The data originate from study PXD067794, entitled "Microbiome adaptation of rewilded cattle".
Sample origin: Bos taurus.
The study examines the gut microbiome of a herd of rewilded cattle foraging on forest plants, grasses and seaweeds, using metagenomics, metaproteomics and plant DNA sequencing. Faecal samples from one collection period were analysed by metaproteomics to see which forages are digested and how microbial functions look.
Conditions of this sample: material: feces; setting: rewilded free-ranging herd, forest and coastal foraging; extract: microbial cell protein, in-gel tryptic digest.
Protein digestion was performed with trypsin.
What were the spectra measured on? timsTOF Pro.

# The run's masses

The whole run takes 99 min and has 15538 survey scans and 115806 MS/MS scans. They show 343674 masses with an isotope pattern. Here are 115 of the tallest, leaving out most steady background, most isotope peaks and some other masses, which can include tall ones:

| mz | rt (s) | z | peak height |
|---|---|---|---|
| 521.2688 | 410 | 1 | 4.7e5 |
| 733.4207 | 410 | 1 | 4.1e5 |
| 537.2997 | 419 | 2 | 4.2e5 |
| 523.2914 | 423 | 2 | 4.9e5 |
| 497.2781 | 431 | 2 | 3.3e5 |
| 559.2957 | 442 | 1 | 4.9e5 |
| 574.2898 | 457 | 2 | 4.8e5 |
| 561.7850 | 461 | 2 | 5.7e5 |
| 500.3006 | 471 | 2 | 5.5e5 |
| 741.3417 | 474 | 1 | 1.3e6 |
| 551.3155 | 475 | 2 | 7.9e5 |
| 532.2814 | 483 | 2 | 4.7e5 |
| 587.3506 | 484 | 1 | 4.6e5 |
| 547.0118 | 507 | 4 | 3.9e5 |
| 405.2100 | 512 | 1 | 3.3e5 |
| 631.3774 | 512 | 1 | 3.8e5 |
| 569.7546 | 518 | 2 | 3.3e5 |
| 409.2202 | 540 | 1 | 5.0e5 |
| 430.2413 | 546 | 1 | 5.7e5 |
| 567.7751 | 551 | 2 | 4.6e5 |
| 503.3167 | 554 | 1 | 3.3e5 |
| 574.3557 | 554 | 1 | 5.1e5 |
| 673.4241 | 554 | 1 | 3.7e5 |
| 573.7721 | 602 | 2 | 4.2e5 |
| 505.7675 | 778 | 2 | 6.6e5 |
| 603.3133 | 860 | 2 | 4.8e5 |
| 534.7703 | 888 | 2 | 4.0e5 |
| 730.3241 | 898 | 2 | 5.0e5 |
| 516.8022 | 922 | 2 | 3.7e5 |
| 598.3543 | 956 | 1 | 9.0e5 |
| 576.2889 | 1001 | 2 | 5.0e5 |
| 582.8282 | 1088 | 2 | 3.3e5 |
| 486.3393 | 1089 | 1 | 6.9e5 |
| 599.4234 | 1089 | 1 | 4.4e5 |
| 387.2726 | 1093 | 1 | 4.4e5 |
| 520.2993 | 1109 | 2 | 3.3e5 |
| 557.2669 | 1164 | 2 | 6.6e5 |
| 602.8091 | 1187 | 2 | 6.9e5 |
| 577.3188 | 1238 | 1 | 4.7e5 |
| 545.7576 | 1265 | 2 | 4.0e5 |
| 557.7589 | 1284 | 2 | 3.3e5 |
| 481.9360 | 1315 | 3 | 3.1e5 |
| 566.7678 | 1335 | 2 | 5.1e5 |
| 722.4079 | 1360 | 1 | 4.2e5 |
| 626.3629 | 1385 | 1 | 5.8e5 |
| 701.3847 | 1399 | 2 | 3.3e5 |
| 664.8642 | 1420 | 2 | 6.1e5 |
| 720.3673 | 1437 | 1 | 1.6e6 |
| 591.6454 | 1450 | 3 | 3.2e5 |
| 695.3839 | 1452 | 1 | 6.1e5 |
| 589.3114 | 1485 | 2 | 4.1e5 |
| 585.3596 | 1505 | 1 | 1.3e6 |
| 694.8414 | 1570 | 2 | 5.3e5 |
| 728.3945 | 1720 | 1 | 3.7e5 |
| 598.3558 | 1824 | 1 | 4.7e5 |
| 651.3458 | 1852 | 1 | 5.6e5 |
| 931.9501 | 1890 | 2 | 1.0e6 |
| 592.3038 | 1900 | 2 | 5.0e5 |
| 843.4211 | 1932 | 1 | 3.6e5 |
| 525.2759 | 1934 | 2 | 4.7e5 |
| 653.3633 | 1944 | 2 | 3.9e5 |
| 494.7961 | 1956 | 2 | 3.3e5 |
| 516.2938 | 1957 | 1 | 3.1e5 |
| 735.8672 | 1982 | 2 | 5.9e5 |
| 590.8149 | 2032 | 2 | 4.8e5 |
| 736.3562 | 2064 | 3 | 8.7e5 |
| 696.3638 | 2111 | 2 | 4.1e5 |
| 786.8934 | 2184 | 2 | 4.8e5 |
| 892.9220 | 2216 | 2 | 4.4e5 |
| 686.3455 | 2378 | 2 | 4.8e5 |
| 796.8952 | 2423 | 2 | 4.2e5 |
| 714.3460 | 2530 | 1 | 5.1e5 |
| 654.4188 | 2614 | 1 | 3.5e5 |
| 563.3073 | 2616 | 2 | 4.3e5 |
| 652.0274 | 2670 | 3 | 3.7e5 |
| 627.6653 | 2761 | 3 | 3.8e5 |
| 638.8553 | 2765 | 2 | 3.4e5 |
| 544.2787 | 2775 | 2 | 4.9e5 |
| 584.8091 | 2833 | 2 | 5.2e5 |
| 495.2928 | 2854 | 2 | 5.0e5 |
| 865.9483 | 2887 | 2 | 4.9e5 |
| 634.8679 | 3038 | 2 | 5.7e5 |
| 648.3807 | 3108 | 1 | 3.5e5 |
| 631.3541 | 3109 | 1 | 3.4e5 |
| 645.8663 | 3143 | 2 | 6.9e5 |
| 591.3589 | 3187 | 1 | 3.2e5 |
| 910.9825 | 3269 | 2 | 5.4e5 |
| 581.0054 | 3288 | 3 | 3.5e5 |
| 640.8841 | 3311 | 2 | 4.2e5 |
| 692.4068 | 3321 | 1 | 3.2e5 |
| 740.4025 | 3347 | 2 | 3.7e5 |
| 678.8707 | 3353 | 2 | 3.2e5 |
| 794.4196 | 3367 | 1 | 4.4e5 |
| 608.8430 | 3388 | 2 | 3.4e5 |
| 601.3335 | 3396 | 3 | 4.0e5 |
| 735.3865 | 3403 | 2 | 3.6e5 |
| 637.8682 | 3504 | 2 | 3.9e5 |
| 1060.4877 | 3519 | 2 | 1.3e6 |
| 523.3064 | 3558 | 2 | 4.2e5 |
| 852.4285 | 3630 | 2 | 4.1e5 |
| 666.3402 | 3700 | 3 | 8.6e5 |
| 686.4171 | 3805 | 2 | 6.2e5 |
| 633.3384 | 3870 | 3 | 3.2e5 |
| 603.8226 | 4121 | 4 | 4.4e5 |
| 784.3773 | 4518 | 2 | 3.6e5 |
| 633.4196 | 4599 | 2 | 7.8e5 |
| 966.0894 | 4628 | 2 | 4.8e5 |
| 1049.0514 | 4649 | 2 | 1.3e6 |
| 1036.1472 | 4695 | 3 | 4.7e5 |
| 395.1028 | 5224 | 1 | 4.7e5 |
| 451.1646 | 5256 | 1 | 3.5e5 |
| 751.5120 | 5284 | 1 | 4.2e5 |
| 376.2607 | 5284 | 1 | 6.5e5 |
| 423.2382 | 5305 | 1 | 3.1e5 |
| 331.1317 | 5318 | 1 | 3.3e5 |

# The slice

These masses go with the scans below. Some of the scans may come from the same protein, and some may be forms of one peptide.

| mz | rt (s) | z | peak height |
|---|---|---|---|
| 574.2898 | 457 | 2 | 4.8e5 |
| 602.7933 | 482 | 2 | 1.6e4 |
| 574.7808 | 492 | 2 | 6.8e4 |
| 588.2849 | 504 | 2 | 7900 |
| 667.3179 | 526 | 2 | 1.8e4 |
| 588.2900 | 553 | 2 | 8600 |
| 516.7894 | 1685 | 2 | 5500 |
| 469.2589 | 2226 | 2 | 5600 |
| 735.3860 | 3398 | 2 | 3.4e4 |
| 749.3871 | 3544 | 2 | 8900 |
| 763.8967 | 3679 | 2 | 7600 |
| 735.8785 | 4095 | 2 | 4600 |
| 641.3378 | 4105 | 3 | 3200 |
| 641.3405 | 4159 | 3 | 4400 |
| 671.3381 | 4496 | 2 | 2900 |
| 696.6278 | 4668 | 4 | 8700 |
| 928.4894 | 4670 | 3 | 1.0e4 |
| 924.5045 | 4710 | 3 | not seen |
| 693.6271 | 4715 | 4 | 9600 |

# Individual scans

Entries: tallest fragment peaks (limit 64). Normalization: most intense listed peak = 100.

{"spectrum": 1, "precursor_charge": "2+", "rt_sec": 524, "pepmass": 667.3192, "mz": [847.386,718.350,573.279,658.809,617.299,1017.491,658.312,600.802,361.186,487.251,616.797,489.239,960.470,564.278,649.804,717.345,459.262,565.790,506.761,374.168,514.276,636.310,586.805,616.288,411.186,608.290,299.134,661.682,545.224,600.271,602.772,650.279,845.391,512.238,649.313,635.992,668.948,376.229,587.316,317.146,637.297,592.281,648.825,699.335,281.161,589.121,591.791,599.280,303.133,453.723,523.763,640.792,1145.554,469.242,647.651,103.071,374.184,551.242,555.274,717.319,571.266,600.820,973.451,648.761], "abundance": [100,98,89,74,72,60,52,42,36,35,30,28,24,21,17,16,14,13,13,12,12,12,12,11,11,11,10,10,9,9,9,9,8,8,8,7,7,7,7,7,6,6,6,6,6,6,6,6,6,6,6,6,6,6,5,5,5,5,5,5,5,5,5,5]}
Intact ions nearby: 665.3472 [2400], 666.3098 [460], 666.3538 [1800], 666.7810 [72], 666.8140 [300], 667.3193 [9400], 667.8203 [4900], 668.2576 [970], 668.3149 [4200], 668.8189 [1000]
Annotation: 361.186 (y3), 489.239 (y4), 617.299 (y5), 718.350 (y6), 847.386 (y7), 960.470 (y8), 1017.491 (y9), 1145.554 (y10), 573.279 (y10²⁺), 616.797 (y11²⁺), 317.146 (b3), 374.168 (b4), 487.251 (b5), 616.288 (b6), 717.345 (b7), 845.391 (b8), 973.451 (b9), 600.802 (b11²⁺), 599.280 (y5-H2O), 600.271 (y5-NH3), 564.278 (y10-H2O²⁺), 608.290 (y11-NH3²⁺), 299.134 (b3-H2O), 469.242 (b5-H2O), 699.335 (b7-H2O), 591.791 (b11-H2O²⁺), 592.281 (b11-NH3²⁺), 658.312 (prec-H2O²⁺), 658.809 (prec-NH3²⁺), 514.276 (int. TQQR)
Proposed peptide: TSQGLETQQRAD, probability 99%
Protein: Complement C3 (C3, Q2UVX4)

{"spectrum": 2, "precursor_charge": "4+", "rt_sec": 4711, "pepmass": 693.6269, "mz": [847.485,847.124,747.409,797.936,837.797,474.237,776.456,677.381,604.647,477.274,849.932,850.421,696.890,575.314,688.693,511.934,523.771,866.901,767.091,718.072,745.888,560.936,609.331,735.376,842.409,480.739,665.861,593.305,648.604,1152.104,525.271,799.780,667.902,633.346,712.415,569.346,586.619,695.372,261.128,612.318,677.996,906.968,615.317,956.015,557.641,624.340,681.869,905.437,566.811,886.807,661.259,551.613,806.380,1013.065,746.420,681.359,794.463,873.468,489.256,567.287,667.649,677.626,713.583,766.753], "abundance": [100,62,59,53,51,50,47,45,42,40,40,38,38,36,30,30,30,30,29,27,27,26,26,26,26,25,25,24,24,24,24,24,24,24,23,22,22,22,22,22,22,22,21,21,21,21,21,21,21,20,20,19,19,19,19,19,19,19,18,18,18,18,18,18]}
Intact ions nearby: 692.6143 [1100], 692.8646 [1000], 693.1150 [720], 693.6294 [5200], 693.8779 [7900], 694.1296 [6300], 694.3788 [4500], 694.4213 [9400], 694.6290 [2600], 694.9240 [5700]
Annotation: 477.274 (y4), 677.381 (y6), 776.456 (y7), 847.485 (y8), 696.890 (y12²⁺), 747.409 (y13²⁺), 797.936 (y14²⁺), 766.753 (y20³⁺), 799.780 (y21³⁺), 837.797 (y22³⁺), 886.807 (y23³⁺), 261.128 (b2), 474.237 (b4), 489.256 (b8²⁺), 849.932 (b14²⁺), 480.739 (b8-NH3²⁺), 523.771 (b9-H2O²⁺), 681.359 (b12-H2O²⁺), 677.626 (prec-CH4SO⁴⁺), 767.091 (y20³⁺ iso1)
Proposed peptide: LM[Oxidation]NVFLKDSITTW[Trp->Kynurenin]EILAVSLSDKK, probability 85%; alternatively anything else, probability 15%
Protein: Complement C3 (C3, Q2UVX4)

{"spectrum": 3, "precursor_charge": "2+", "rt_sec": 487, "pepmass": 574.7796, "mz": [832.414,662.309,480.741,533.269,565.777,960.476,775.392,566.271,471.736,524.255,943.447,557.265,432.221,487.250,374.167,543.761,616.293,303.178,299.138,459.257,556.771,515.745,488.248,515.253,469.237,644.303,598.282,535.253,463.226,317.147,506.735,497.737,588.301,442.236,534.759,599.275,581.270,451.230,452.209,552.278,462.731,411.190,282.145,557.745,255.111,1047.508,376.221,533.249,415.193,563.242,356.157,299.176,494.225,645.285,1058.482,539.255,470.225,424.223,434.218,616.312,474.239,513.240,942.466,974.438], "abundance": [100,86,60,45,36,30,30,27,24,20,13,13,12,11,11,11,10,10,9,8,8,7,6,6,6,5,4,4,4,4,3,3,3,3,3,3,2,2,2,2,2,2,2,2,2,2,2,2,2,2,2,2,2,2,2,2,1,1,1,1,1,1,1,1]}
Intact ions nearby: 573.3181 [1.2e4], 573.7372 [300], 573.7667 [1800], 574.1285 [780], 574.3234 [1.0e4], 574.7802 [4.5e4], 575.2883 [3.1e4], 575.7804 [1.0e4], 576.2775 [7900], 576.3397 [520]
Against scan 1, this peptide measures about 185.08 Da lighter. Recurring here: that scan's b3, b4, b5 and b6. Shifted by that mass: that scan's y5 to 432.221 (y3 here), y6 to 533.269 (y4 here), y7 to 662.309 (y5 here), y8 to 775.392 (y6 here), y9 to 832.414 (y7 here).
Annotation: 303.178 (y2), 432.221 (y3), 533.269 (y4), 662.309 (y5), 775.392 (y6), 832.414 (y7), 960.476 (y8), 480.741 (y8²⁺), 1047.508 (y9), 524.255 (y9²⁺), 317.147 (b3), 374.167 (b4), 487.250 (b5), 616.293 (b6), 974.438 (b9), 415.193 (y3-NH3), 515.253 (y4-H2O), 644.303 (y5-H2O), 645.285 (y5-NH3), 942.466 (y8-H2O), 943.447 (y8-NH3), 471.736 (y8-H2O²⁺), 515.745 (y9-NH3²⁺), 299.138 (b3-H2O), 356.157 (b4-H2O), 469.237 (b5-H2O), 470.225 (b5-NH3), 598.282 (b6-H2O), 459.257 (a5), 588.301 (a6), 565.777 (prec-H2O²⁺), 566.271 (prec-NH3²⁺)
Proposed peptide: TSQGLETQ[Deamidated]QR, probability 90%; alternatively TSQGLETQQ[Deamidated]R, probability 10%
The site of the modification is ambiguous.
Protein: Complement C3 (C3, Q2UVX4)

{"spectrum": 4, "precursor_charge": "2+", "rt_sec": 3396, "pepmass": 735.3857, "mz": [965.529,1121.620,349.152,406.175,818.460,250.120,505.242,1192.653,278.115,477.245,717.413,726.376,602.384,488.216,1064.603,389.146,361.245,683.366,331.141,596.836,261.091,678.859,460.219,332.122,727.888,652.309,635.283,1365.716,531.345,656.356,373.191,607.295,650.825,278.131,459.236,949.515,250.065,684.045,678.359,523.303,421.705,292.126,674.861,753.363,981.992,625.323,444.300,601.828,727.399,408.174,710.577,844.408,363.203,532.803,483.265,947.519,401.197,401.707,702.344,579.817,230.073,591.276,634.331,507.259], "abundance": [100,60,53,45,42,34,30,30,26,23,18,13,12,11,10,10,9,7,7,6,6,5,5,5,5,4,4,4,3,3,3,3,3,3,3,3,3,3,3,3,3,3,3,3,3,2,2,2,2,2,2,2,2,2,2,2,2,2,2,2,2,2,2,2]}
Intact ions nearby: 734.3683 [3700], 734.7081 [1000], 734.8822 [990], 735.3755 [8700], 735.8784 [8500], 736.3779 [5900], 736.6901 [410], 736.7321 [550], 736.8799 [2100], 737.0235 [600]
Annotation: 361.245 (y3), 531.345 (y5), 602.384 (y6), 717.413 (y7), 818.460 (y8), 965.529 (y9), 483.265 (y9²⁺), 1064.603 (y10), 532.803 (y10²⁺), 1121.620 (y11), 1192.653 (y12), 596.836 (y12²⁺), 678.359 (y13²⁺), 278.115 (b2), 349.152 (b3), 406.175 (b4), 505.242 (b5), 652.309 (b6), 753.363 (b7), 947.519 (y9-H2O), 261.091 (b2-NH3), 331.141 (b3-H2O), 332.122 (b3-NH3), 389.146 (b4-NH3), 488.216 (b5-NH3), 635.283 (b6-NH3), 250.120 (a2), 477.245 (a5), 726.376 (prec-H2O²⁺)
Proposed peptide: NYAGVFTDAGLTLK, probability 99%
Protein: Complement C3 (C3, Q2UVX4)

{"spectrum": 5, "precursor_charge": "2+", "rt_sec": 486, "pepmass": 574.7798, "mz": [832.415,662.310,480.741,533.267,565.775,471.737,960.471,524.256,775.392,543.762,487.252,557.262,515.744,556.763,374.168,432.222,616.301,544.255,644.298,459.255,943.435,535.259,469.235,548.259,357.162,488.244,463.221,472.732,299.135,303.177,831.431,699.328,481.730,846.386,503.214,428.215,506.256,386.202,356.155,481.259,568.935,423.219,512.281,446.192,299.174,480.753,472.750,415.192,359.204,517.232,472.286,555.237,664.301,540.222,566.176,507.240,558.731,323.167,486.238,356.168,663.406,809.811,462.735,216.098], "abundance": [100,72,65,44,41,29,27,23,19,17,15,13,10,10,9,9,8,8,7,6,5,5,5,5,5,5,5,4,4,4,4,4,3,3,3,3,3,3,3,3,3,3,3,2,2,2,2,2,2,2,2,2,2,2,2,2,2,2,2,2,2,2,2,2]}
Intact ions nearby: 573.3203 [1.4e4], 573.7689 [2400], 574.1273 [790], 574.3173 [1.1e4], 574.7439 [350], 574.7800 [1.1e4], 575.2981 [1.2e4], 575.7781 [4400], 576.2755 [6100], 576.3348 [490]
The same precursor as scan 3 and at about the same time. Recurring here: scan 3's y3, y4, y5, y6, y7, y8, y8²⁺ and y9²⁺.
Annotation: 303.177 (y2), 432.222 (y3), 533.267 (y4), 662.310 (y5), 775.392 (y6), 832.415 (y7), 960.471 (y8), 480.741 (y8²⁺), 524.256 (y9²⁺), 374.168 (b4), 487.252 (b5), 616.301 (b6), 846.386 (b8), 415.192 (y3-NH3), 644.298 (y5-H2O), 943.435 (y8-NH3), 471.737 (y8-H2O²⁺), 515.744 (y9-NH3²⁺), 299.135 (b3-H2O), 356.155 (b4-H2O), 469.235 (b5-H2O), 699.328 (b7-H2O), 459.255 (a5), 565.775 (prec-H2O²⁺), 216.098 (int. SQ), 299.174 (int. QGL), 386.202 (int. SQGL), 428.215 (int. QGLE)
Proposed peptide: TSQGLETQ[Deamidated]QR, probability 95%
Protein: Complement C3 (C3, Q2UVX4)

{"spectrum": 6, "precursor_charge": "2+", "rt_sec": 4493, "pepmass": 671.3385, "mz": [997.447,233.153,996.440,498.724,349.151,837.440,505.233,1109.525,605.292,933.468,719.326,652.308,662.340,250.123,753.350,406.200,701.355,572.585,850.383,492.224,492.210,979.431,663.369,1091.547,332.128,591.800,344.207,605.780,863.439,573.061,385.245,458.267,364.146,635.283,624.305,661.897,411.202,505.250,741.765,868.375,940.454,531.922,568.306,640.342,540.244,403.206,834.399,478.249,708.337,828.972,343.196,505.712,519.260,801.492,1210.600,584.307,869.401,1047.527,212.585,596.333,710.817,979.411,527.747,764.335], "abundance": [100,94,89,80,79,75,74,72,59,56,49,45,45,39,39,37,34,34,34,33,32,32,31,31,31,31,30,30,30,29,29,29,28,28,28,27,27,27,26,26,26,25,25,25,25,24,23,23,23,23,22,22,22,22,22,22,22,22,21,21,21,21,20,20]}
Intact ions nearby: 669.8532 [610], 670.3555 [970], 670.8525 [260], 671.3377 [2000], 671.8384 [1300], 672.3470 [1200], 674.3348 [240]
Relative to scan 4, this peptide measures about 128.09 Da lighter. The peaks in common include that scan's b3, b5, b6 and b7. Shifted by that mass: scan 4's y3 to 233.153 (y2 here), y9 to 837.440 (y8 here).
Annotation: 233.153 (y2), 837.440 (y8), 349.151 (b3), 505.233 (b5), 652.308 (b6), 753.350 (b7), 868.375 (b8), 996.440 (b10), 1109.525 (b11), 385.245 (y4-H2O), 332.128 (b3-NH3), 635.283 (b6-NH3), 850.383 (b8-H2O), 979.411 (b10-NH3), 250.123 (a2), 662.340 (prec-H2O²⁺), 343.196 (int. AGLT), 997.447 (b10 iso1)
Proposed peptide: NYAGVFTDAGLTL, probability 99%
Protein: Complement C3 (C3, Q2UVX4)

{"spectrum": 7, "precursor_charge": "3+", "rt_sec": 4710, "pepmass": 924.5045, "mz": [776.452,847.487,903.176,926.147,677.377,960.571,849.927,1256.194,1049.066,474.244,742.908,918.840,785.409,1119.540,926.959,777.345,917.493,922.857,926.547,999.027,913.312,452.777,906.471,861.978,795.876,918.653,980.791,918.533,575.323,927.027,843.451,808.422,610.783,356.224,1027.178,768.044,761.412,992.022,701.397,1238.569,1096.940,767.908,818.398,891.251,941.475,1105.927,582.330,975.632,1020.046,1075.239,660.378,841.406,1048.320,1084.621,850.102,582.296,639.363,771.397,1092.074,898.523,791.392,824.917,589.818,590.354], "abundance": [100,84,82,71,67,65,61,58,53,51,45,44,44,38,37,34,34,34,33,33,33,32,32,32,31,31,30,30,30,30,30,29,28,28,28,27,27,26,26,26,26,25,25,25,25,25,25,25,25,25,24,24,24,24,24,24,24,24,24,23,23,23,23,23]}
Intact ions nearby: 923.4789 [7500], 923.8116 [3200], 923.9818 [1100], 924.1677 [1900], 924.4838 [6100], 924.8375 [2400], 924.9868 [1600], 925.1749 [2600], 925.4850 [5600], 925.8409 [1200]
Annotation: 590.354 (y5), 677.377 (y6), 776.452 (y7), 847.487 (y8), 960.571 (y9), 1256.194 (y22²⁺), 474.244 (b4), 785.409 (b13²⁺), 849.927 (b14²⁺), 906.471 (b15²⁺), 841.406 (b14-NH3²⁺), 903.176 (prec-CH4SO³⁺), 918.840 (prec-NH3³⁺)
Proposed peptide: LM[Oxidation]NVFLKDSITTW[Trp->Kynurenin]EILAVSLSDKK, probability 35%; alternatively anything else, probability 65%
Protein: Complement C3 (C3, Q2UVX4), if the peptide is right

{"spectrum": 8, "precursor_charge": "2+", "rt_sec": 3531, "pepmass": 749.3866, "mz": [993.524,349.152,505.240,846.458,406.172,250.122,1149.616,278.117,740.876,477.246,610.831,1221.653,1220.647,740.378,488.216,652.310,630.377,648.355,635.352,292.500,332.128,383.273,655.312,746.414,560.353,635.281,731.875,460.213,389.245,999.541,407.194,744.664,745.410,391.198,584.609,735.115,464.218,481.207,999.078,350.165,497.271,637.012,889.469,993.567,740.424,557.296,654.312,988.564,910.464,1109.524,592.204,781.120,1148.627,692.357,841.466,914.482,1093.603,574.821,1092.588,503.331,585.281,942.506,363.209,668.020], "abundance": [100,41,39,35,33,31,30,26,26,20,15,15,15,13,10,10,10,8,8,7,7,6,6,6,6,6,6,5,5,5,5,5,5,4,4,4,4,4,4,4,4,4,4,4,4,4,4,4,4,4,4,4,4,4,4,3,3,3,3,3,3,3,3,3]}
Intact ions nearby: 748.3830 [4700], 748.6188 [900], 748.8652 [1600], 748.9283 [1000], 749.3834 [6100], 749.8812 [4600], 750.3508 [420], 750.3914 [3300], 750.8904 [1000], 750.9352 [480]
Against scan 4, this peptide measures about 28.00 Da heavier. Recurring here: that scan's b2, b3, b4, b5 and b6. Shifted by that mass: scan 4's y3 to 389.245, y6 to 630.377, y7 to 745.410, y8 to 846.458, y9 to 993.524.
Annotation: 389.245 (y3), 630.377 (y6), 745.410 (y7), 846.458 (y8), 993.524 (y9), 497.271 (y9²⁺), 1092.588 (y10), 1149.616 (y11), 1220.647 (y12), 610.831 (y12²⁺), 692.357 (y13²⁺), 278.117 (b2), 349.152 (b3), 406.172 (b4), 505.240 (b5), 652.310 (b6), 1109.524 (b11), 332.128 (b3-NH3), 488.216 (b5-NH3), 635.281 (b6-NH3), 250.122 (a2), 477.246 (a5), 740.378 (prec-H2O²⁺), 740.876 (prec-NH3²⁺), 391.198 (int. YAGV), 1221.653 (y12 iso1)
Proposed peptide: NYAGVFTDAGLT[Formyl]LK, probability 85%; alternatively anything else, probability 15%
Protein: Complement C3 (C3, Q2UVX4)

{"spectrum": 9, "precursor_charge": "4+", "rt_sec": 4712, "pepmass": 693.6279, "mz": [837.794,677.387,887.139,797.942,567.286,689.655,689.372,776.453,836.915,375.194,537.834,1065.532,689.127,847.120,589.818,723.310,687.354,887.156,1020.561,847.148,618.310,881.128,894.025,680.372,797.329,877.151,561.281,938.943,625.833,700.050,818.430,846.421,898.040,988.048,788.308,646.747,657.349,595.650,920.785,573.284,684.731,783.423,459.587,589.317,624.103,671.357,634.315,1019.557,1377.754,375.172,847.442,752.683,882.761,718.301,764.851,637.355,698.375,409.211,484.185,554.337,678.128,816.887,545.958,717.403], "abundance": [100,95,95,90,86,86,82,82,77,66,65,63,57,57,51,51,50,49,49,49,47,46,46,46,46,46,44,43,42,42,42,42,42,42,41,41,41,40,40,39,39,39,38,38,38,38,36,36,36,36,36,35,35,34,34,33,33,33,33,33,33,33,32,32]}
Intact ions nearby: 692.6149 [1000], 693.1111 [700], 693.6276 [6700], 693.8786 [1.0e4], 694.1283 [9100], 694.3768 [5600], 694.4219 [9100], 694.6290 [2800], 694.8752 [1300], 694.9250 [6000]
Same neutral mass and time as scan 2, whose y6, y7, y14²⁺ and y22³⁺ recur. So it is probably the same peptide, although on its own this scan gives no match.
Annotation: -
Proposed peptide: unassigned

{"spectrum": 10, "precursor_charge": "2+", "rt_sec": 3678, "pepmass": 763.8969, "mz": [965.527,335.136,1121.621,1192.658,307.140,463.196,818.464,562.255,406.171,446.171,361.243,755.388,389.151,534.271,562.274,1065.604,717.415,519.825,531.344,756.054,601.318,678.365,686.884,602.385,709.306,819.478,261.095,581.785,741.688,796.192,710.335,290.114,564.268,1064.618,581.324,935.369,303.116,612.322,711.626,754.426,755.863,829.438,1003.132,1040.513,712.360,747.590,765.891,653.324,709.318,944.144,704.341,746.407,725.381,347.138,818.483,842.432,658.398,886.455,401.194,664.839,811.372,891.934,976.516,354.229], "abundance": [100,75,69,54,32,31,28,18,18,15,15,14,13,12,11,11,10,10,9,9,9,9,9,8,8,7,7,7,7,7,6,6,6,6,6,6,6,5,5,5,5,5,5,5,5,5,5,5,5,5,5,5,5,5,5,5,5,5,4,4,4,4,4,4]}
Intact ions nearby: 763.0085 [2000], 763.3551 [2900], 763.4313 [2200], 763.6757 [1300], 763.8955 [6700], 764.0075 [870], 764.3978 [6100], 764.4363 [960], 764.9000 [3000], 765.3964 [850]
Against scan 4, the neutral mass is about 57.02 Da heavier. Recurring here: scan 4's y6, y7, y8, y9, y10, y11, y12 and y13²⁺. Moved by the same mass: that scan's b2 to 335.136, b3 to 406.171, b4 to 463.196, b5 to 562.255, b6 to 709.318.
Annotation: 361.243 (y3), 531.344 (y5), 602.385 (y6), 717.415 (y7), 818.464 (y8), 965.527 (y9), 1064.618 (y10), 1121.621 (y11), 1192.658 (y12), 678.365 (y13²⁺), 335.136 (b2), 406.171 (b3), 463.196 (b4), 562.255 (b5), 709.318 (b6), 389.151 (b3-NH3), 446.171 (b4-NH3), 307.140 (a2), 534.271 (a5), 755.388 (prec-NH3²⁺)
Proposed peptide: [Carbamidomethyl]-NYAGVFTDAGLTLK, probability 85%; alternatively anything else, probability 15%
Protein: Complement C3 (C3, Q2UVX4)

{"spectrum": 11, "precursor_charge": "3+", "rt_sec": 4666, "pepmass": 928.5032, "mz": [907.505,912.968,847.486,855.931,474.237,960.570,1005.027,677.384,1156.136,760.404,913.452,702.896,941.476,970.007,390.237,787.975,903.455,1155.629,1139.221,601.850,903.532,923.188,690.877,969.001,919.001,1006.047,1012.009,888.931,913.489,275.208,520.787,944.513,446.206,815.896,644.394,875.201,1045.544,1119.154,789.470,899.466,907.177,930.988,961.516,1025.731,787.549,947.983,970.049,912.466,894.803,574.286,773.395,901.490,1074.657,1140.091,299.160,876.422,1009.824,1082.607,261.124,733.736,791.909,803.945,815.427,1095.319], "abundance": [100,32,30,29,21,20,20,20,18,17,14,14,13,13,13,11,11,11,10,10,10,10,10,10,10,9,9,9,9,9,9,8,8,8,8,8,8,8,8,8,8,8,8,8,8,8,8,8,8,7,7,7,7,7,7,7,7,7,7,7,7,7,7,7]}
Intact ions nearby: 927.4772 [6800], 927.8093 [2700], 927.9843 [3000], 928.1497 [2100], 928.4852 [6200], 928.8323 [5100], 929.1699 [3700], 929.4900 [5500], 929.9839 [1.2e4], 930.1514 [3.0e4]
Compared with scan 2, the neutral mass is about 12.01 Da heavier. The peaks in common include that scan's b2, b4, y6 and y8. Shifted by that mass, divided by the ion's charge: that scan's b14²⁺ to 855.931, y12²⁺ to 702.896, y14²⁺ to 803.945.
Annotation: 275.208 (y2), 390.237 (y3), 677.384 (y6), 847.486 (y8), 960.570 (y9), 601.850 (y11²⁺), 702.896 (y12²⁺), 803.945 (y14²⁺), 961.516 (y17²⁺), 1155.629 (y20²⁺), 261.124 (b2), 474.237 (b4), 855.931 (b14²⁺), 912.466 (b15²⁺), 969.001 (b16²⁺), 903.455 (b15-H2O²⁺), 1045.544 (b18-NH3²⁺), 1156.136 (y20²⁺ iso1)
Proposed peptide: LM[Oxidation]NVFLKDSITTW[Oxidation]EILAVSLSDKK, probability 85%; alternatively anything else, probability 15%
Protein: Complement C3 (C3, Q2UVX4)

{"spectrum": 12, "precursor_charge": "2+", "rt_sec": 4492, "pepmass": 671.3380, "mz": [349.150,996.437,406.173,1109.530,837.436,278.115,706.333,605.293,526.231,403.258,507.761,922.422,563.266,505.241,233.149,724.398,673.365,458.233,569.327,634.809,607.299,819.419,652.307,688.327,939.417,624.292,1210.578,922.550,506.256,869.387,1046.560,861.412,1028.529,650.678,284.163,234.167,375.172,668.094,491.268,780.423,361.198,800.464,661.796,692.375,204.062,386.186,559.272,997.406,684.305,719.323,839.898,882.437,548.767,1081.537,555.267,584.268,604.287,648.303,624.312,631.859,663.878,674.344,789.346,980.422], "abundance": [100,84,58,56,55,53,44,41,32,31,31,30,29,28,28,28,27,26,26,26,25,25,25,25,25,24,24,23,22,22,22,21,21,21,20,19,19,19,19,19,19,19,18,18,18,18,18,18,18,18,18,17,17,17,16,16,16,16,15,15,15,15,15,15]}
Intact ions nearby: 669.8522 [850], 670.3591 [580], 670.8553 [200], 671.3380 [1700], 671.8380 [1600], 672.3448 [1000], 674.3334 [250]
The same precursor as scan 6 and at about the same time. Shared peaks include that scan's b3, b5, b6, b10, b11, y2 and y8.
Annotation: 233.149 (y2), 403.258 (y4), 837.436 (y8), 278.115 (b2), 349.150 (b3), 406.173 (b4), 505.241 (b5), 652.307 (b6), 939.417 (b9), 996.437 (b10), 1109.530 (b11), 1210.578 (b12), 819.419 (y8-H2O), 1046.560 (y11-H2O), 624.312 (a6), 1081.537 (a11)
Proposed peptide: NYAGVFTDAGLTL, probability 99%
Protein: Complement C3 (C3, Q2UVX4)

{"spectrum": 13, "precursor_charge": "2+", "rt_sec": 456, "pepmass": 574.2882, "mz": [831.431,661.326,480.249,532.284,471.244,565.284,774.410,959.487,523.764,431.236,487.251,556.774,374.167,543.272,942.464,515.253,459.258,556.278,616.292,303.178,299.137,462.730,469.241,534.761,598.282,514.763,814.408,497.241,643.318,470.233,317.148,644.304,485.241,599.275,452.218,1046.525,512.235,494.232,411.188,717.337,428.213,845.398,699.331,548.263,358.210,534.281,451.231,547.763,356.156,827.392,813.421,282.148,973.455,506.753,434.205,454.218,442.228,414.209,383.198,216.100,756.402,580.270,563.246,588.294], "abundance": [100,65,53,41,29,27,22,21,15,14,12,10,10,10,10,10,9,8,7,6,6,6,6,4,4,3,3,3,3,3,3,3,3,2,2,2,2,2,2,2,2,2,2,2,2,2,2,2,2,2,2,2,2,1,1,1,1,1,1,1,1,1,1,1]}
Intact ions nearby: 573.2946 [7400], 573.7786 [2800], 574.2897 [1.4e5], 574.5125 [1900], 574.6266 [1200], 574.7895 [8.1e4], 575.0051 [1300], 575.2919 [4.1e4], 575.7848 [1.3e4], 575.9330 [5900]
Relative to scan 3, the neutral mass is about 0.98 Da lighter. The peaks in common include that scan's b3, b4, b5, b6 and y2. Shifted by that mass: scan 3's b9 to 973.455, y3 to 431.236, y4 to 532.284, y5 to 661.326, y6 to 774.410.
Annotation: 303.178 (y2), 431.236 (y3), 532.284 (y4), 661.326 (y5), 774.410 (y6), 831.431 (y7), 959.487 (y8), 480.249 (y8²⁺), 1046.525 (y9), 523.764 (y9²⁺), 317.148 (b3), 374.167 (b4), 487.251 (b5), 616.292 (b6), 717.337 (b7), 845.398 (b8), 973.455 (b9), 414.209 (y3-NH3), 515.253 (y4-NH3), 643.318 (y5-H2O), 644.304 (y5-NH3), 756.402 (y6-H2O), 813.421 (y7-H2O), 814.408 (y7-NH3), 942.464 (y8-NH3), 471.244 (y8-H2O²⁺), 514.763 (y9-H2O²⁺), 299.137 (b3-H2O), 356.156 (b4-H2O), 469.241 (b5-H2O), 598.282 (b6-H2O), 699.331 (b7-H2O), 827.392 (b8-H2O), 459.258 (a5), 588.294 (a6), 565.284 (prec-H2O²⁺), 428.213 (int. QGLE)
Proposed peptide: TSQGLETQQR, probability 99%
Protein: Complement C3 (C3, Q2UVX4)

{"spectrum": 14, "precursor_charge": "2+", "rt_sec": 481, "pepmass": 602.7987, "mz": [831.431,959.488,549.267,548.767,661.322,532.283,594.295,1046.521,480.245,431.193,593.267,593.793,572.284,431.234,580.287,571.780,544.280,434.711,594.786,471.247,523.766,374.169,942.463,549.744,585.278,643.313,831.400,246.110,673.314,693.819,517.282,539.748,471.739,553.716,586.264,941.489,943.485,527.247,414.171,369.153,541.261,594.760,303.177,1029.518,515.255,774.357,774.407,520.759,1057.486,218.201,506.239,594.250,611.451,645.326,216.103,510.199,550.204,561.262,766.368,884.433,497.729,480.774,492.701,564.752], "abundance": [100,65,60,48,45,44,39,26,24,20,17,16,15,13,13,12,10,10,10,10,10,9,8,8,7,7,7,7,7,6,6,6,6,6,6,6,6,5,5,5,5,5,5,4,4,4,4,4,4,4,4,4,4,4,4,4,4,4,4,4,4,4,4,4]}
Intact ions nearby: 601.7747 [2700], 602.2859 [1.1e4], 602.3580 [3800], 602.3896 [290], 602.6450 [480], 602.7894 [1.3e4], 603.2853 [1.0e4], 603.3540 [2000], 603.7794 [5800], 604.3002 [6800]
Compared with scan 13, this peptide measures about 57.02 Da heavier. The peaks in common include that scan's y4, y5, y6, y7, y8, y8²⁺, y9 and y9²⁺. Moved by the same mass: that scan's b3 to 374.169, b4 to 431.193, b5 to 544.280, b6 to 673.314, b7 to 774.357.
Annotation: 303.177 (y2), 431.234 (y3), 532.283 (y4), 661.322 (y5), 774.407 (y6), 831.431 (y7), 959.488 (y8), 480.245 (y8²⁺), 1046.521 (y9), 523.766 (y9²⁺), 246.110 (b2), 374.169 (b3), 431.193 (b4), 544.280 (b5), 673.314 (b6), 774.357 (b7), 515.255 (y4-NH3), 643.313 (y5-H2O), 941.489 (y8-H2O), 942.463 (y8-NH3), 471.247 (y8-H2O²⁺), 471.739 (y8-NH3²⁺), 527.247 (b5-NH3), 593.793 (prec-H2O²⁺), 594.295 (prec-NH3²⁺)
Proposed peptide: [Carbamidomethyl]-TSQGLETQQR, probability 80%; alternatively anything else, probability 20%
Protein: Complement C3 (C3, Q2UVX4), if the peptide is right

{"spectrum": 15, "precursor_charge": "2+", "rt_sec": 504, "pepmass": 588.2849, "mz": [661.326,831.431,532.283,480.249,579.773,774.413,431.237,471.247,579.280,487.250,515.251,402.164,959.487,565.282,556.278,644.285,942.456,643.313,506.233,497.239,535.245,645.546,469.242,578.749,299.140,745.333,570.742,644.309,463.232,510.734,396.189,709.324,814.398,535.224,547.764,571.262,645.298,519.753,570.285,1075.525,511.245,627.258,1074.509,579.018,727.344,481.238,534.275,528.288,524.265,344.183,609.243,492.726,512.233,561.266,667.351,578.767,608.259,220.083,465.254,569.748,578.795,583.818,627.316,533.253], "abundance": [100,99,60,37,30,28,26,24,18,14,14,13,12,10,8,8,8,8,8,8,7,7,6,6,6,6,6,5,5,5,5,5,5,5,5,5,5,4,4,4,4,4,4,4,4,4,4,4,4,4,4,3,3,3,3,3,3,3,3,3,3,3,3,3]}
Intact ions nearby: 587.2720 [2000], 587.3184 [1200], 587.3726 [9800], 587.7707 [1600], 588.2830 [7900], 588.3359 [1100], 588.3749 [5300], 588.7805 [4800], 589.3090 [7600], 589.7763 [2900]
Compared with scan 13, this peptide measures about 27.99 Da heavier. Shared peaks include scan 13's y3, y4, y5, y6, y7, y8 and y8²⁺. Shifted by that mass: scan 13's b4 to 402.164, b5 to 515.251, b6 to 644.285, b7 to 745.333, y9 to 1074.509.
Annotation: 431.237 (y3), 532.283 (y4), 661.326 (y5), 774.413 (y6), 831.431 (y7), 959.487 (y8), 480.249 (y8²⁺), 1074.509 (y9), 402.164 (b4), 515.251 (b5), 644.285 (b6), 745.333 (b7), 643.313 (y5-H2O), 644.309 (y5-NH3), 814.398 (y7-NH3), 942.456 (y8-NH3), 471.247 (y8-H2O²⁺), 497.239 (b5-H2O), 627.258 (b6-NH3), 487.250 (a5), 579.280 (prec-H2O²⁺), 579.773 (prec-NH3²⁺), 344.183 (int. LET)
Proposed peptide: TS[Formyl]QGLETQQR, probability 75%; alternatively T[Formyl]SQGLETQQR, probability 10%; alternatively [Formyl]-TSQGLETQQR, probability 5%
The site of the modification is ambiguous.
Protein: Complement C3 (C3, Q2UVX4)

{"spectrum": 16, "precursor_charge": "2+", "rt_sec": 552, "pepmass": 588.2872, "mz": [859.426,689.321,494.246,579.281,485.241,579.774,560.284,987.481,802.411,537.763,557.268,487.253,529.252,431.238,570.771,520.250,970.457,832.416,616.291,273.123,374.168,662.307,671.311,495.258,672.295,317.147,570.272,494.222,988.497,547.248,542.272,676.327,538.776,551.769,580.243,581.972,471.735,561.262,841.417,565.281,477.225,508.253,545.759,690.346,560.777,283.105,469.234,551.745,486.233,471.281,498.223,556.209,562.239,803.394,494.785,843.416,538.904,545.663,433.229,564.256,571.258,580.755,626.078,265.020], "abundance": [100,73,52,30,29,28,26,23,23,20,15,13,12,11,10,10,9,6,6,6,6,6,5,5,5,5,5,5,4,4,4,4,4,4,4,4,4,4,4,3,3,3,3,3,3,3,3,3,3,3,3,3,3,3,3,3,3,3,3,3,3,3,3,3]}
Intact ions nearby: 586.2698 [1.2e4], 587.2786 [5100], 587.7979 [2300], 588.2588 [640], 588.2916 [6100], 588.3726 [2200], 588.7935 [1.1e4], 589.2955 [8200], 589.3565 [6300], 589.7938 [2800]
Compared with scan 13, the neutral mass is about 28.00 Da heavier. Shared peaks include scan 13's b3, b4, b5, b6 and y3. Shifted by that mass: that scan's y4 to 560.284, y5 to 689.321, y6 to 802.411, y7 to 859.426, y8 to 987.481.
Annotation: 431.238 (y3), 560.284 (y4), 689.321 (y5), 802.411 (y6), 859.426 (y7), 987.481 (y8), 494.246 (y8²⁺), 537.763 (y9²⁺), 317.147 (b3), 374.168 (b4), 487.253 (b5), 616.291 (b6), 542.272 (y4-H2O), 671.311 (y5-H2O), 672.295 (y5-NH3), 841.417 (y7-H2O), 970.457 (y8-NH3), 485.241 (y8-H2O²⁺), 529.252 (y9-NH3²⁺), 469.234 (b5-H2O), 579.281 (prec-H2O²⁺), 579.774 (prec-NH3²⁺)
Proposed peptide: TSQGLET[Formyl]QQR, probability 90%
Protein: Complement C3 (C3, Q2UVX4)

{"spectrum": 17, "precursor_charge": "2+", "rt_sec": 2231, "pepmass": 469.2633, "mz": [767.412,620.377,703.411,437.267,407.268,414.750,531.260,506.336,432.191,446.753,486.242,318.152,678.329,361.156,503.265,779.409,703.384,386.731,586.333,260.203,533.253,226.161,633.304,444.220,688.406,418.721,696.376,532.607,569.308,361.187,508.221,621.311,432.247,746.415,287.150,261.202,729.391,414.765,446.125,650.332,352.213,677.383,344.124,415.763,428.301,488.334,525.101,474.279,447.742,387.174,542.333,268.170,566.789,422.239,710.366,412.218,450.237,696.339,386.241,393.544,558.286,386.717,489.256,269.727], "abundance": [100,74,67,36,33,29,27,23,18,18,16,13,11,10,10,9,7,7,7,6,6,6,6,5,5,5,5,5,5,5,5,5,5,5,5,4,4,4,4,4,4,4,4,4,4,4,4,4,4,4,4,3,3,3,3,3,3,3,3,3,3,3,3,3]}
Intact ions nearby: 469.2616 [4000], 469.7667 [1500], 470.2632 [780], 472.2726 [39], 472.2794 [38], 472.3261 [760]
Annotation: 407.268 (y3), 506.336 (y4), 620.377 (y5), 767.412 (y6), 318.152 (b2), 432.191 (b3), 531.260 (b4), 678.329 (b5), 703.411 (y6-CH4SO), 503.265 (a4), 650.332 (a5), 361.156 (int. M[Oxidation]NV), 361.187 (int. NVF), 508.221 (int. M[Oxidation]NVF)
Proposed peptide: [Carbamidomethyl]-LM[Oxidation]NVFLK, probability 90%
Protein: Complement C3 (C3, Q2UVX4)

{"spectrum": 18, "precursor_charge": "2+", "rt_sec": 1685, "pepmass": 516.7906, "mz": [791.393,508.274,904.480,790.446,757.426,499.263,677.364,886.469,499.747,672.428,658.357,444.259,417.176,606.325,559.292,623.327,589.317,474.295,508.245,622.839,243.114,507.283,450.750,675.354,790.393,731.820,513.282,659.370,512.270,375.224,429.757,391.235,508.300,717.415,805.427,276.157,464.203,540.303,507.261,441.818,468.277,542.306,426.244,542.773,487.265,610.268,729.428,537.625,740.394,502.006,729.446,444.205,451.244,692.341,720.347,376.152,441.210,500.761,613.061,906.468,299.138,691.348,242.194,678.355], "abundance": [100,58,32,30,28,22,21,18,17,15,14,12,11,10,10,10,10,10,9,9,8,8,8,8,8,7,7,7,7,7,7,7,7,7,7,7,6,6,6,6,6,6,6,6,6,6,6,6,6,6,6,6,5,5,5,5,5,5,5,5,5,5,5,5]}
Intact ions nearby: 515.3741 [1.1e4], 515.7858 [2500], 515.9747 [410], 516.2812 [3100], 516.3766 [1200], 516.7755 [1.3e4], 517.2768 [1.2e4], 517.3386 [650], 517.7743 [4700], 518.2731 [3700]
Annotation: 276.157 (y2), 375.224 (y3), 474.295 (y4), 589.317 (y5), 791.393 (y6), 904.480 (y7), 444.259 (b3), 559.292 (b4), 658.357 (b5), 757.426 (b6), 886.469 (b7), 426.244 (b3-H2O), 740.394 (b6-NH3), 729.428 (a6), 508.274 (prec-NH3²⁺), 417.176 (int. W[Oxidation]DV)
Proposed peptide: KIW[Oxidation]DVVEK, probability 90%
Protein: Complement C3 (C3, Q2UVX4)

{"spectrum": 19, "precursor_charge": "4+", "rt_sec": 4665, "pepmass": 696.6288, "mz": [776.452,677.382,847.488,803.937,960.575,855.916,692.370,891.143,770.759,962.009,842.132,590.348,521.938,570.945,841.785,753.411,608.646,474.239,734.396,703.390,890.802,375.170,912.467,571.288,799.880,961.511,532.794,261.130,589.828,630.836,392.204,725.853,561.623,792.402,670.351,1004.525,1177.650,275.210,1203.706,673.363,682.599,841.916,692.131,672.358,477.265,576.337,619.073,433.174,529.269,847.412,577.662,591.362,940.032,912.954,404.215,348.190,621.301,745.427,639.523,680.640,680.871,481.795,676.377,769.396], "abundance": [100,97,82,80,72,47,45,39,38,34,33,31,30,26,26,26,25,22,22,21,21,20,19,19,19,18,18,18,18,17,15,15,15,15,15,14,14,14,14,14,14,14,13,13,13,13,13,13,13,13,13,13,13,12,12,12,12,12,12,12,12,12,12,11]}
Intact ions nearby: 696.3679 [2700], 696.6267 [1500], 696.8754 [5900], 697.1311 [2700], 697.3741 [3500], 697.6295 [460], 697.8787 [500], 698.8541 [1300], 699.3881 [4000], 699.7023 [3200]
The same neutral mass as scan 11, at another charge and at about the same time. The peaks in common include that scan's b14²⁺, b15²⁺, y2, y6, y8, y9, y14²⁺ and y17²⁺.
Annotation: 275.210 (y2), 477.265 (y4), 590.348 (y5), 677.382 (y6), 776.452 (y7), 847.488 (y8), 960.575 (y9), 753.411 (y13²⁺), 803.937 (y14²⁺), 961.511 (y17²⁺), 770.759 (y20³⁺), 841.785 (y22³⁺), 890.802 (y23³⁺), 261.130 (b2), 375.170 (b3), 474.239 (b4), 621.301 (b5), 734.396 (b6), 1177.650 (b10), 855.916 (b14²⁺), 912.467 (b15²⁺), 1004.525 (b17²⁺), 630.836 (b11-H2O²⁺), 847.412 (b14-NH3²⁺), 692.131 (prec-H2O⁴⁺), 692.370 (prec-NH3⁴⁺), 433.174 (int. TW[Oxidation]E), 891.143 (y23³⁺ iso1), 962.009 (y17²⁺ iso1)
Proposed peptide: LM[Oxidation]NVFLKDSITTW[Oxidation]EILAVSLSDKK, probability 70%; alternatively anything else, probability 30%
Protein: Complement C3 (C3, Q2UVX4), if the peptide is right

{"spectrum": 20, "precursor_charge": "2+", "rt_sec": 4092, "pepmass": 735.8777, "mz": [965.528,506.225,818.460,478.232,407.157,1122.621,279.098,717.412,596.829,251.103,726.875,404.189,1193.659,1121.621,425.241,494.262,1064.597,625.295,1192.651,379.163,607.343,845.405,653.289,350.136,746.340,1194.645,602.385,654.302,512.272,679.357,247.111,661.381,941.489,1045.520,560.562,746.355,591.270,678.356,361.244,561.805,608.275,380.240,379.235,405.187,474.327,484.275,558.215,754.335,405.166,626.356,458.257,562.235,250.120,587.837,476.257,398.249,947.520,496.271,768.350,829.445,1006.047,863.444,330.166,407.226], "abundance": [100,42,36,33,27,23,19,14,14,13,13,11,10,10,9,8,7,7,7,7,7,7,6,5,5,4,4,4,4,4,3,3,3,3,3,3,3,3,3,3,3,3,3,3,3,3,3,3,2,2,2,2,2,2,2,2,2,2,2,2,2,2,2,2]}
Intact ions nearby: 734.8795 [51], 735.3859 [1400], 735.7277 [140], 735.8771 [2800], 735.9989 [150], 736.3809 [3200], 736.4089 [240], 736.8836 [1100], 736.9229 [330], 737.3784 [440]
Relative to scan 4, this peptide measures about 0.98 Da heavier. The peaks in common include scan 4's y7, y8, y9, y10, y11, y12, y12²⁺ and y13²⁺. Shifted by that mass: that scan's b2 to 279.098, b3 to 350.136, b4 to 407.157, b5 to 506.225, b6 to 653.289.
Annotation: 361.244 (y3), 474.327 (y4), 602.385 (y6), 717.412 (y7), 818.460 (y8), 965.528 (y9), 1064.597 (y10), 1121.621 (y11), 1192.651 (y12), 596.829 (y12²⁺), 678.356 (y13²⁺), 279.098 (b2), 350.136 (b3), 407.157 (b4), 506.225 (b5), 653.289 (b6), 754.335 (b7), 947.520 (y9-H2O), 251.103 (a2), 379.163 (a4), 478.232 (a5), 625.295 (a6), 726.875 (prec-H2O²⁺), 1193.659 (y12 iso1)
Proposed peptide: N[Deamidated]YAGVFTDAGLTLK, probability 99%
Protein: Complement C3 (C3, Q2UVX4)

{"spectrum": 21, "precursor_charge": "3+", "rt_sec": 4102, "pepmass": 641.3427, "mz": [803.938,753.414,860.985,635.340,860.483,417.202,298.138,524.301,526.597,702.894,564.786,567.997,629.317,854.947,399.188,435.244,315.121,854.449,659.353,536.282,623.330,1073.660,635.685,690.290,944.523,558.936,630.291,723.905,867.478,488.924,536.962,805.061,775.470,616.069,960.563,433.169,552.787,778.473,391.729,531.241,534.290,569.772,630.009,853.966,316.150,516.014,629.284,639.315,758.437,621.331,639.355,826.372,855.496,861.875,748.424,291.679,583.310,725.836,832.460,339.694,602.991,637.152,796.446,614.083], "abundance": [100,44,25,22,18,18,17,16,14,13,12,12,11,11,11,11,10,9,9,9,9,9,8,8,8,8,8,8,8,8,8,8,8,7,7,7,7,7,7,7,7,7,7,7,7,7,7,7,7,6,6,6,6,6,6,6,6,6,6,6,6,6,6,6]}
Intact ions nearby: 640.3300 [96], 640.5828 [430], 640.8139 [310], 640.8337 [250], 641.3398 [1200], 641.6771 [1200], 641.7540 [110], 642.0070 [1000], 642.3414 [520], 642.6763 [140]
Annotation: 960.563 (y9), 1073.660 (y10), 702.894 (y12²⁺), 753.414 (y13²⁺), 803.938 (y14²⁺), 860.483 (y15²⁺), 316.150 (b3), 417.202 (b4), 758.437 (y7-H2O), 298.138 (b3-H2O), 399.188 (b4-H2O), 635.340 (prec-H2O³⁺), 860.985 (y15²⁺ iso1)
Proposed peptide: DSITTW[Oxidation]EILAVSLSDKK, probability 40%; alternatively anything else, probability 60%
Protein: Complement C3 (C3, Q2UVX4), if the peptide is right

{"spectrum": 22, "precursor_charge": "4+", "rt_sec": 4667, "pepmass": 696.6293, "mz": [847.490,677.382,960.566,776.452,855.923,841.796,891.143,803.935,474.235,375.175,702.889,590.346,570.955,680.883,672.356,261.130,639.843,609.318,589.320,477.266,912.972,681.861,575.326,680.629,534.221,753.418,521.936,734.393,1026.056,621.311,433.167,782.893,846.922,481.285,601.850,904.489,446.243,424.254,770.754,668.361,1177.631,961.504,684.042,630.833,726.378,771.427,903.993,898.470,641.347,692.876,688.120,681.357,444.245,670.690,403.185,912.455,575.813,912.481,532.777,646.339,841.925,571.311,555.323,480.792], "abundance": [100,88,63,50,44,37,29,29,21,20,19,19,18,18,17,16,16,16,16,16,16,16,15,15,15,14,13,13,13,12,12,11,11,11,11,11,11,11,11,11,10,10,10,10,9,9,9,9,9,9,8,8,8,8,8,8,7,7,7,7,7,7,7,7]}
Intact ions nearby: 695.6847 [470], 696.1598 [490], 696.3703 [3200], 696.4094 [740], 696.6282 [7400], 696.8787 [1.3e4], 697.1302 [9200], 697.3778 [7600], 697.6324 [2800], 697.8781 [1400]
Same neutral mass as scan 11, in a different charge state and at about the same time. Shared peaks include scan 11's b15²⁺, y6, y8, y9, y11²⁺, y12²⁺, y14²⁺ and y17²⁺.
Annotation: 477.266 (y4), 590.346 (y5), 677.382 (y6), 776.452 (y7), 847.490 (y8), 424.254 (y8²⁺), 960.566 (y9), 480.792 (y9²⁺), 601.850 (y11²⁺), 702.889 (y12²⁺), 753.418 (y13²⁺), 803.935 (y14²⁺), 903.993 (y16²⁺), 961.504 (y17²⁺), 641.347 (y17³⁺), 684.042 (y18³⁺), 770.754 (y20³⁺), 841.796 (y22³⁺), 668.361 (y23⁴⁺), 261.130 (b2), 375.175 (b3), 474.235 (b4), 621.311 (b5), 734.393 (b6), 532.777 (b9²⁺), 1177.631 (b10), 589.320 (b10²⁺), 639.843 (b11²⁺), 855.923 (b14²⁺), 912.455 (b15²⁺), 630.833 (b11-H2O²⁺), 681.357 (b12-H2O²⁺), 681.861 (b12-NH3²⁺), 782.893 (b13-NH3²⁺), 846.922 (b14-H2O²⁺), 446.243 (a4), 680.629 (prec-CH4SO⁴⁺), 403.185 (int. SLSD), 444.245 (int. LKDS), 534.221 (int. TTW[Oxidation]E), 680.883 (prec-CH4SO⁴⁺ iso1), 904.489 (y16²⁺ iso1)
Proposed peptide: LM[Oxidation]NVFLKDSITTW[Oxidation]EILAVSLSDKK, probability 90%
Protein: Complement C3 (C3, Q2UVX4)

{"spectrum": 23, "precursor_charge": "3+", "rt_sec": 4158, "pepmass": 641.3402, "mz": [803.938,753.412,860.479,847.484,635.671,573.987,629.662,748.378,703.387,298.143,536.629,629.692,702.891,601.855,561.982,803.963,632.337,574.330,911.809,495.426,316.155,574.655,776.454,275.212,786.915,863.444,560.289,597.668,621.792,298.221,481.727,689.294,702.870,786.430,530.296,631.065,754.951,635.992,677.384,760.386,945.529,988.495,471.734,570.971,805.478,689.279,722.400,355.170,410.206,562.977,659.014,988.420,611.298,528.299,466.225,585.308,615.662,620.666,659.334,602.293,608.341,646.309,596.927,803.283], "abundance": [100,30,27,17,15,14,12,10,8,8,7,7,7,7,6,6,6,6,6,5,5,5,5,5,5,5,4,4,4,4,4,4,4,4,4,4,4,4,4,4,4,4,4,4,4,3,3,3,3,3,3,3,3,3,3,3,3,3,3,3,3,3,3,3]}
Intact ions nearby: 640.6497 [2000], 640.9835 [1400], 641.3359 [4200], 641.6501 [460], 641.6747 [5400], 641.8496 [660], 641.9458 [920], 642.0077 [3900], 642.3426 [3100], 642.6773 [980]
Relative to scan 11, the neutral mass is about 861.49 Da lighter. Recurring here: scan 11's y2, y6, y8, y11²⁺, y12²⁺ and y14²⁺.
Annotation: 275.212 (y2), 677.384 (y6), 776.454 (y7), 847.484 (y8), 601.855 (y11²⁺), 702.891 (y12²⁺), 753.412 (y13²⁺), 803.938 (y14²⁺), 860.479 (y15²⁺), 573.987 (y15³⁺), 316.155 (b3), 298.143 (b3-H2O), 635.671 (prec-NH3³⁺), 703.387 (y12²⁺ iso1)
Proposed peptide: DSITTW[Oxidation]EILAVSLSDKK, probability 90%
Protein: Complement C3 (C3, Q2UVX4)

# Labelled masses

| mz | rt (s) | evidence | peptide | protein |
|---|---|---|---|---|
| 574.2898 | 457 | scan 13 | TSQGLETQQR | C3 |
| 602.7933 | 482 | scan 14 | [Carbamidomethyl]-TSQGLETQQR (uncertain) | C3, if the peptide is right |
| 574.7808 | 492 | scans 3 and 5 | TSQGLETQ[Deamidated]QR | C3 |
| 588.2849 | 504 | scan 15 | TS[Formyl]QGLETQQR (site uncertain) | C3 |
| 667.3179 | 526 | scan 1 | TSQGLETQQRAD | C3 |
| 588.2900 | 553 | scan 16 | TSQGLET[Formyl]QQR | C3 |
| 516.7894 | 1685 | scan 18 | KIW[Oxidation]DVVEK | C3 |
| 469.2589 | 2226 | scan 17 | [Carbamidomethyl]-LM[Oxidation]NVFLK | C3 |
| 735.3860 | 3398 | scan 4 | NYAGVFTDAGLTLK | C3 |
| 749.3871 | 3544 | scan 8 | NYAGVFTDAGLT[Formyl]LK | C3 |
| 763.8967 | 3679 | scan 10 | [Carbamidomethyl]-NYAGVFTDAGLTLK | C3 |
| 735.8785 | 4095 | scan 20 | N[Deamidated]YAGVFTDAGLTLK | C3 |
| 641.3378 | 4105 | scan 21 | DSITTW[Oxidation]EILAVSLSDKK (only a guess) | C3, if the peptide is right |
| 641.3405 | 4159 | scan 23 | DSITTW[Oxidation]EILAVSLSDKK | C3 |
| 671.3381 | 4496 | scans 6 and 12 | NYAGVFTDAGLTL | C3 |
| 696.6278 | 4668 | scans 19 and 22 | LM[Oxidation]NVFLKDSITTW[Oxidation]EILAVSLSDKK | C3 |
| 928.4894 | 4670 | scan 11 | LM[Oxidation]NVFLKDSITTW[Oxidation]EILAVSLSDKK | C3 |
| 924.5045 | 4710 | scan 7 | LM[Oxidation]NVFLKDSITTW[Trp->Kynurenin]EILAVSLSDKK (only a guess) | C3, if the peptide is right |
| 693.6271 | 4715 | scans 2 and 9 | LM[Oxidation]NVFLKDSITTW[Trp->Kynurenin]EILAVSLSDKK | C3 |

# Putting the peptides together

- Scans 1, 2, 3, 4, 5, 6, 8, 10, 11, 12, 13, 15, 16, 17, 18, 20, 22 and 23: 8 peptides of Complement C3 (C3, Q2UVX4). These scans cover residues 613-620, 632-657 and 789-812 of its 1661 residues. Scans 7, 14, 19 and 21 may belong here too.